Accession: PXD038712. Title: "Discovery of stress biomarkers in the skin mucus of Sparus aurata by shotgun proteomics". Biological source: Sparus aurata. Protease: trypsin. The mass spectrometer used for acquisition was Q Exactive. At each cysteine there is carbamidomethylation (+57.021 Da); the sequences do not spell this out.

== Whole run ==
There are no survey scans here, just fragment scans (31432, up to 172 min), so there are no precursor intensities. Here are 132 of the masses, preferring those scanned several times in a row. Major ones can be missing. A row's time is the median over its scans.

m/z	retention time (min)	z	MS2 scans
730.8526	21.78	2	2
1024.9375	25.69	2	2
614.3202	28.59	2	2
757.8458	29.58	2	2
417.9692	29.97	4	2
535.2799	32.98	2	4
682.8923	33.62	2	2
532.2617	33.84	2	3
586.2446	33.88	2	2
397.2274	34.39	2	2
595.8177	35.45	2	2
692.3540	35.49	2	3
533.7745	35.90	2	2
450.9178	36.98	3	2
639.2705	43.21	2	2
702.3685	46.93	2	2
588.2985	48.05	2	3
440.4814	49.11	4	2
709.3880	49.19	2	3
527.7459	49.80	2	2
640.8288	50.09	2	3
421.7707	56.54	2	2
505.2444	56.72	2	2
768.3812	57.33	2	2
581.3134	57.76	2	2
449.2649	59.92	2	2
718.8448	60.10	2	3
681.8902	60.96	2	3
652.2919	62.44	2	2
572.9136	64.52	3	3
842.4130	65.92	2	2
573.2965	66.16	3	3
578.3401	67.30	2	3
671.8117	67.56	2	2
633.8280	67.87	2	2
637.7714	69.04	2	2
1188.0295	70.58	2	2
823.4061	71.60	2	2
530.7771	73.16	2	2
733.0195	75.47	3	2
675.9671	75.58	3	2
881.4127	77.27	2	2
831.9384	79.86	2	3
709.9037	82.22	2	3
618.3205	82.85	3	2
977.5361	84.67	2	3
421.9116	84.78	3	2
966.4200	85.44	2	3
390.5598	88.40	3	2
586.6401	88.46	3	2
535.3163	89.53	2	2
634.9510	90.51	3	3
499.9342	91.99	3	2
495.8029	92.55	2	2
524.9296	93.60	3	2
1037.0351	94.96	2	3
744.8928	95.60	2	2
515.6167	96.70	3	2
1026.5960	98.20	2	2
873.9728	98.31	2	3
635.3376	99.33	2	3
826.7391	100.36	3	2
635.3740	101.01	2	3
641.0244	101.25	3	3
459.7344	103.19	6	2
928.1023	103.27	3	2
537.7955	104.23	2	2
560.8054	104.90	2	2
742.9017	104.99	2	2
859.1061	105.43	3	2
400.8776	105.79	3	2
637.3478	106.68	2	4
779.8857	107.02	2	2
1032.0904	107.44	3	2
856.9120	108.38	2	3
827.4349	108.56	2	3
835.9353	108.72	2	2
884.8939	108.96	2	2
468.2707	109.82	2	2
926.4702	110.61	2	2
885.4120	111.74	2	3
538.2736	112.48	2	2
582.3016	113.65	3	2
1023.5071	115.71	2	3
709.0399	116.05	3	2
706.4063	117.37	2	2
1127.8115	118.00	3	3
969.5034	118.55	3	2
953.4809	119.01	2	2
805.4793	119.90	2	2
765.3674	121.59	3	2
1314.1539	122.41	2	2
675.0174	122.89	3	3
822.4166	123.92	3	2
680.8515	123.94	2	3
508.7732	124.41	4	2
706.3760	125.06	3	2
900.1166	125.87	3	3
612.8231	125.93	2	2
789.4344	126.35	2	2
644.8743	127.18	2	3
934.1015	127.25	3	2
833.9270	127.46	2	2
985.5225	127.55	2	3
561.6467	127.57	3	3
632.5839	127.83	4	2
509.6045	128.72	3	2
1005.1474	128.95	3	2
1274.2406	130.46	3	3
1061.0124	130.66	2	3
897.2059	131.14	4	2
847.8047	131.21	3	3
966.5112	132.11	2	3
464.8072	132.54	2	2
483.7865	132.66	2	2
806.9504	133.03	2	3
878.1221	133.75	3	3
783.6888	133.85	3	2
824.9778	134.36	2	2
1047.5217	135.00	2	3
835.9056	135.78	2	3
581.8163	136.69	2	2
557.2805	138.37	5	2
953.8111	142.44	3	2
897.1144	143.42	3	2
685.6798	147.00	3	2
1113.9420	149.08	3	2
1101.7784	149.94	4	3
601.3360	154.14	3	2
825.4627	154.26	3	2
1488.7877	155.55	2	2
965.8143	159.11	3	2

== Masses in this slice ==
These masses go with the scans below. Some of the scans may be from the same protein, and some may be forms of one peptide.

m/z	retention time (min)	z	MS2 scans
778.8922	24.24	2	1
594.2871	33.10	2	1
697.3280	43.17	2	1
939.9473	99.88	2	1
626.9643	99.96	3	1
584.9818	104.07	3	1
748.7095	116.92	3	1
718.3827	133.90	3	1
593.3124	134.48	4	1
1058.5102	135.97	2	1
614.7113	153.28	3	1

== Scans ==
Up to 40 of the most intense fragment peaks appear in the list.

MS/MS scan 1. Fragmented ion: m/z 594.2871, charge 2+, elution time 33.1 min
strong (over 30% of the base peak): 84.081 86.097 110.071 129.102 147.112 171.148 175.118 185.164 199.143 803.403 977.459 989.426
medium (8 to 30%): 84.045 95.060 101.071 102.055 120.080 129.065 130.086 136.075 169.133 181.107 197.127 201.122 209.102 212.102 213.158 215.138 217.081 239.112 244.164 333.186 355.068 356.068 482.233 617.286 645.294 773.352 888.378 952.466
Peak labels: 84.045 = Imm-Q-NH3, 101.071 = Imm-Q, 136.075 = Imm-Y, 171.148 = a2, 175.118 = y1, 199.143 = b2, 482.233 = y4, 645.294 = y5, 773.352 = y6, 888.378 = y7, 989.426 = y8
Proposed peptide: VVTDQYGYSR
Reliability: 0.99

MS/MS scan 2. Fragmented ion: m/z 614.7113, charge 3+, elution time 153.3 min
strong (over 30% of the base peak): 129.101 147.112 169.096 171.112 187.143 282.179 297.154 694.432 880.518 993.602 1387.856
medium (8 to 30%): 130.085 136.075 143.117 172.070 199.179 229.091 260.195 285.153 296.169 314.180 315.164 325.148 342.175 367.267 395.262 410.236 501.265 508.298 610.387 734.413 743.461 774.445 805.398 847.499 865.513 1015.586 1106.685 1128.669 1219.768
Peak labels: 129.101 = y1-H2O, 130.085 = y1-NH3, 143.117 = a2, 147.112 = y1, 169.096 = internal-PA, 171.112 = b2, 172.070 = internal-GN, 187.143 = y3²⁺, 229.091 = internal-GNG, 260.195 = y2, 282.179 = internal-LPA, 285.153 = b3, 314.180 = a4, 325.148 = b4-NH3, 342.175 = b4, 395.262 = internal-LPAL, 610.387 = y10²⁺, 694.432 = y12²⁺, 743.461 = y6, 880.518 = y7, 993.602 = y8, 1106.685 = y9, 1219.768 = y10, 1387.856 = y12
Proposed peptide: IGNGLPALILHEIQLLK
Reliability: 0.99

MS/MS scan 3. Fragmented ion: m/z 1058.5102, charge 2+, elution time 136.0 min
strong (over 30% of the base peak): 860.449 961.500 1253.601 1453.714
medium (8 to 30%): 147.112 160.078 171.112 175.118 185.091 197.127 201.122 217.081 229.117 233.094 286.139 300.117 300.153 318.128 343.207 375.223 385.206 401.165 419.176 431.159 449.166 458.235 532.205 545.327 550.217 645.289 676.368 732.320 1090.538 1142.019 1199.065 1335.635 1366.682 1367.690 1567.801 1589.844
Peak labels: 147.112 = y1, 171.112 = internal-GL, 185.091 = internal-PS, 201.122 = internal-LS, 217.081 = internal-TD, 229.117 = internal-LD, 233.094 = b2, 286.139 = internal-TPS, 300.117 = internal-TTD-H2O, 318.128 = internal-TTD, 375.223 = y3, 419.176 = internal-TTDT, 431.159 = b4-H2O, 449.166 = b4, 532.205 = b5-H2O, 545.327 = y5, 550.217 = b5, 645.289 = b6-H2O, 676.368 = y6, 732.320 = b7-H2O, 860.449 = y8, 961.500 = y9, 1090.538 = y10, 1253.601 = y11, 1366.682 = y12, 1367.690 = y12+i, 1453.714 = y13
Proposed peptide: MTTDTLSIYETPSMGLLDK
Reliability: 0.99

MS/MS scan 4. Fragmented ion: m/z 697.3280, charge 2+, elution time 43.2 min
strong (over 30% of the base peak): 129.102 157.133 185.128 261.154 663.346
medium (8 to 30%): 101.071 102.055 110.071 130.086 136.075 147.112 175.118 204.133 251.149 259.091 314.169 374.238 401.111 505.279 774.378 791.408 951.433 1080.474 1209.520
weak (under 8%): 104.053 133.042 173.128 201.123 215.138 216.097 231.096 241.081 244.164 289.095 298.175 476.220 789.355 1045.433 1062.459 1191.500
Peak labels: 101.071 = Imm-Q, 102.055 = Imm-E, 104.053 = Imm-M, 129.102 = y1-H2O, 130.086 = y1-NH3, 133.042 = Imm-C(cam), 147.112 = y1, 157.133 = a2, 185.128 = b2, 204.133 = y2, 231.096 = internal-EE-CO, 241.081 = internal-EE-H2O, 259.091 = internal-EE, 261.154 = y3, 289.095 = internal-CQ, 314.169 = b3, 374.238 = y4, 476.220 = y9²⁺, 505.279 = y5, 663.346 = y7, 774.378 = y8-NH3, 791.408 = y8, 951.433 = y9, 1062.459 = y10-H2O, 1080.474 = y10, 1191.500 = y11-H2O, 1209.520 = y11
Proposed peptide: AIEECQGTMLGGK
Reliability: 0.99

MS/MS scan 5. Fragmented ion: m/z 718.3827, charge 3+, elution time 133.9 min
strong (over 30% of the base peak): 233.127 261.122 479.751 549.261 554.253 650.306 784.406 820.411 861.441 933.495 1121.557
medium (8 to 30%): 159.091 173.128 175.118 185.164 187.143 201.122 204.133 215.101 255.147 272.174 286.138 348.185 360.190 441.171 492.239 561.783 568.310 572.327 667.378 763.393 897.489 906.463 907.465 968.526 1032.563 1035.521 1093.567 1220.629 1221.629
Peak labels: 204.133 = y2, 233.127 = internal-PY-CO, 261.122 = internal-PY, 348.185 = y4, 360.190 = internal-PYV, 441.171 = b4, 479.751 = b9²⁺, 492.239 = y6, 549.261 = y7, 554.253 = b5, 568.310 = internal-PPLPY, 650.306 = y8, 667.378 = internal-PPLPYV, 763.393 = y9, 820.411 = y10, 861.441 = b8, 933.495 = y11, 1032.563 = y12, 1093.567 = a10, 1121.557 = b10, 1220.629 = b11, 1221.629 = b11+i
Proposed peptide: DTSHLPPLPYVIGLTGGSGSGK
Reliability: 0.99

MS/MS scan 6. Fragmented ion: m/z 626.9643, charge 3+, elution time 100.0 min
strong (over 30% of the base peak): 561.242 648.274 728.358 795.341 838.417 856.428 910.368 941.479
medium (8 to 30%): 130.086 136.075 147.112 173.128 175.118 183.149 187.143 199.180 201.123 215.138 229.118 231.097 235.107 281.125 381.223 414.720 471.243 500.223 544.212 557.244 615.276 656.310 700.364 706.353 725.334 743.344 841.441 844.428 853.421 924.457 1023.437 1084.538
Peak labels: 173.128 = internal-SL-CO, 175.118 = y1, 201.123 = internal-SL, 229.118 = internal-ID, 235.107 = b2, 281.125 = y4²⁺, 500.223 = b4, 544.212 = y4-NH3, 557.244 = b5, 561.242 = y4, 648.274 = y5, 656.310 = b6, 725.334 = b7-H2O, 743.344 = b7, 795.341 = y6, 838.417 = b8-H2O, 856.428 = b8, 910.368 = y7, 1084.538 = b10
Proposed peptide: FSHQGVSLIDFSPCER
Reliability: 0.99

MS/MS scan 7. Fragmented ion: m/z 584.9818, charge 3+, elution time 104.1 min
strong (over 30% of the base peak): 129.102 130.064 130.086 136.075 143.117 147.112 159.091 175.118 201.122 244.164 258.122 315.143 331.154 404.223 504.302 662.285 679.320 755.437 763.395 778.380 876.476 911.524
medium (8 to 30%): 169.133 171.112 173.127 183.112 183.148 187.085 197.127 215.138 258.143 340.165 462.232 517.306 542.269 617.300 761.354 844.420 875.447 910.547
Peak labels: 129.102 = y1-H2O, 130.086 = y1-NH3, 147.112 = y1, 159.091 = Imm-W, 258.143 = y2-H2O, 331.154 = b6-H2O²⁺, 462.232 = y3, 662.285 = b6-NH3, 761.354 = b7-NH3, 763.395 = y6, 778.380 = b7, 876.476 = y7
Proposed peptide: QVEHANVVLSTLWEK
Reliability: 0.90

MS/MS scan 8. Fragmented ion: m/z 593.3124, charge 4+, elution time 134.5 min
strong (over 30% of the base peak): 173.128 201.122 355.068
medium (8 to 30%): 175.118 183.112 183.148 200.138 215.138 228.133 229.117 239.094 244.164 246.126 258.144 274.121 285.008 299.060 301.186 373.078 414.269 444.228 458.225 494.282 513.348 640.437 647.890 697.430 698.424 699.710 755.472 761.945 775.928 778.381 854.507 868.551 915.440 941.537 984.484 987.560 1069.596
Peak labels: 228.133 = internal-GVA, 244.164 = y2, 246.126 = a2, 274.121 = b2, 301.186 = y3, 414.269 = y4, 698.424 = y7, 699.710 = y20³⁺, 778.381 = b14-H2O²⁺, 854.507 = y9, 941.537 = y10, 1069.596 = y11
Proposed peptide: LCPPDHFALHIQSGVANVIGPK
Reliability: 0.90

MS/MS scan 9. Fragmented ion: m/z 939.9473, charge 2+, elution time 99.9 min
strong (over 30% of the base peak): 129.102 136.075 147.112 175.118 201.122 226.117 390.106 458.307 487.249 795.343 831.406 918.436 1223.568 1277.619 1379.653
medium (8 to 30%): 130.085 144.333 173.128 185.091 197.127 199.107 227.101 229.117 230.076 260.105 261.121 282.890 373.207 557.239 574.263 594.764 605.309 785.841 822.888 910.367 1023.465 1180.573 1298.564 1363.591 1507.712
Same neutral mass as scan 6, at another charge and at about the same time. The peaks in common include scan 6's b5, y1, y6 and y7.
Peak labels: 175.118 = y1, 557.239 = b5, 795.343 = y6, 822.888 = y14²⁺, 910.367 = y7, 1223.568 = y10, 1379.653 = y12, 1507.712 = y13
Proposed peptide: FSHQGVSLIDFSPCER
Reliability: 0.99

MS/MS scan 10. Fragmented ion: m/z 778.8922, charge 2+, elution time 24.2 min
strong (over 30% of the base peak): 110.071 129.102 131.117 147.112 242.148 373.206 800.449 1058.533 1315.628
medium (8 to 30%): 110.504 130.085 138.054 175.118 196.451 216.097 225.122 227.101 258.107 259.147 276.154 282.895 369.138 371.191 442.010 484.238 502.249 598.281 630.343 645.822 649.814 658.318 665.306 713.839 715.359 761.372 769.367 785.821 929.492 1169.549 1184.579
Peak labels: 129.102 = y1-H2O, 130.085 = y1-NH3, 147.112 = y1, 225.122 = b2-NH3, 227.101 = internal-EP, 242.148 = b2, 258.107 = internal-QE, 276.154 = y2, 371.191 = b3, 373.206 = y3, 484.238 = y4-H2O, 502.249 = y4, 630.343 = y5, 658.318 = y11²⁺, 713.839 = y12-NH3²⁺, 800.449 = y7, 929.492 = y8, 1058.533 = y9, 1184.579 = b10, 1315.628 = y11
Proposed peptide: LQEQEEGLKEPEK
Reliability: 0.99

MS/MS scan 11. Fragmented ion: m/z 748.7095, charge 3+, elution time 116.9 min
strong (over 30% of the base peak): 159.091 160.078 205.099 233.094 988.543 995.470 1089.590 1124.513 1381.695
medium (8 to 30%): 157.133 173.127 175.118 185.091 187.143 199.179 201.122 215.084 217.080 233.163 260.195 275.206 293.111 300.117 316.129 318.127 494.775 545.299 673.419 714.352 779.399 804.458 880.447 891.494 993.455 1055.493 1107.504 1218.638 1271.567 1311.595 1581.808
Against scan 3, the neutral mass is about 128.10 Da heavier. Recurring here: that scan's b2. Shifted by that mass: scan 3's y1 to 275.206 (y2 here), y5 to 673.419 (y6 here), y6 to 804.458 (y7 here), y8 to 988.543 (y9 here), y9 to 1089.590 (y10 here).
Peak labels: 173.127 = internal-LS-CO, 185.091 = internal-PS, 201.122 = internal-LS, 205.099 = a2, 215.084 = b2-H2O, 217.080 = internal-TD, 233.094 = b2, 275.206 = y2, 293.111 = internal-YE, 300.117 = internal-TTD-H2O, 316.129 = b3-H2O, 318.127 = internal-TTD, 494.775 = y9²⁺, 545.299 = y10²⁺, 673.419 = y6, 804.458 = y7, 891.494 = y8, 988.543 = y9, 1089.590 = y10, 1218.638 = y11, 1381.695 = y12, 1581.808 = y14
Proposed peptide: MTTDTLSIYETPSMGLLDKK
Reliability: 0.99
Probably co-isolated: ALWEDTSFQLER, charge 2, m/z 747.86; its peaks: 175.118 = y1, 779.399 = y6, 880.447 = y7, 995.470 = y8, 1124.513 = y9

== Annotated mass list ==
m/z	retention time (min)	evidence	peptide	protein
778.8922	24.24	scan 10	LQEQEEGLKEPEK	COASY
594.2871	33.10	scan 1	VVTDQYGYSR	trnau1apb
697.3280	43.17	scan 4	AIEECQGTMLGGK	trnau1apb
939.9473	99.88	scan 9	FSHQGVSLIDFSPCER	EIF3B
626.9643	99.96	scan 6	FSHQGVSLIDFSPCER	EIF3B
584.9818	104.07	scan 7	QVEHANVVLSTLWEK	COASY
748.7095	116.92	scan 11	MTTDTLSIYETPSMGLLDKK	EIF3B
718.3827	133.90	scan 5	DTSHLPPLPYVIGLTGGSGSGK	COASY
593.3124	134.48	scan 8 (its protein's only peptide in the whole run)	LCPPDHFALHIQSGVANVIGPK	FAM3D (rests on one peptide)
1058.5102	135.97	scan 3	MTTDTLSIYETPSMGLLDK	EIF3B
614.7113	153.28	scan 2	IGNGLPALILHEIQLLK	COASY

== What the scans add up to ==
- Scans 1 and 4: 2 peptides of tRNA selenocysteine-associated protein 1 (trnau1apb, A0A671VWB6). These scans cover residues 130-139 and 155-167 of its 338 residues.
- Scans 2, 5, 7 and 10: 4 peptides of Bifunctional coenzyme A synthase (COASY, A0A671YIP6). These scans cover residues 161-173, 293-309, 340-361 and 514-528 of its 553 residues.
- Scans 3, 6, 9 and 11: 3 peptides of Eukaryotic translation initiation factor 3 subunit B (EIF3B, A0A671UYD8). These scans cover residues 226-241 and 296-315 of its 668 residues.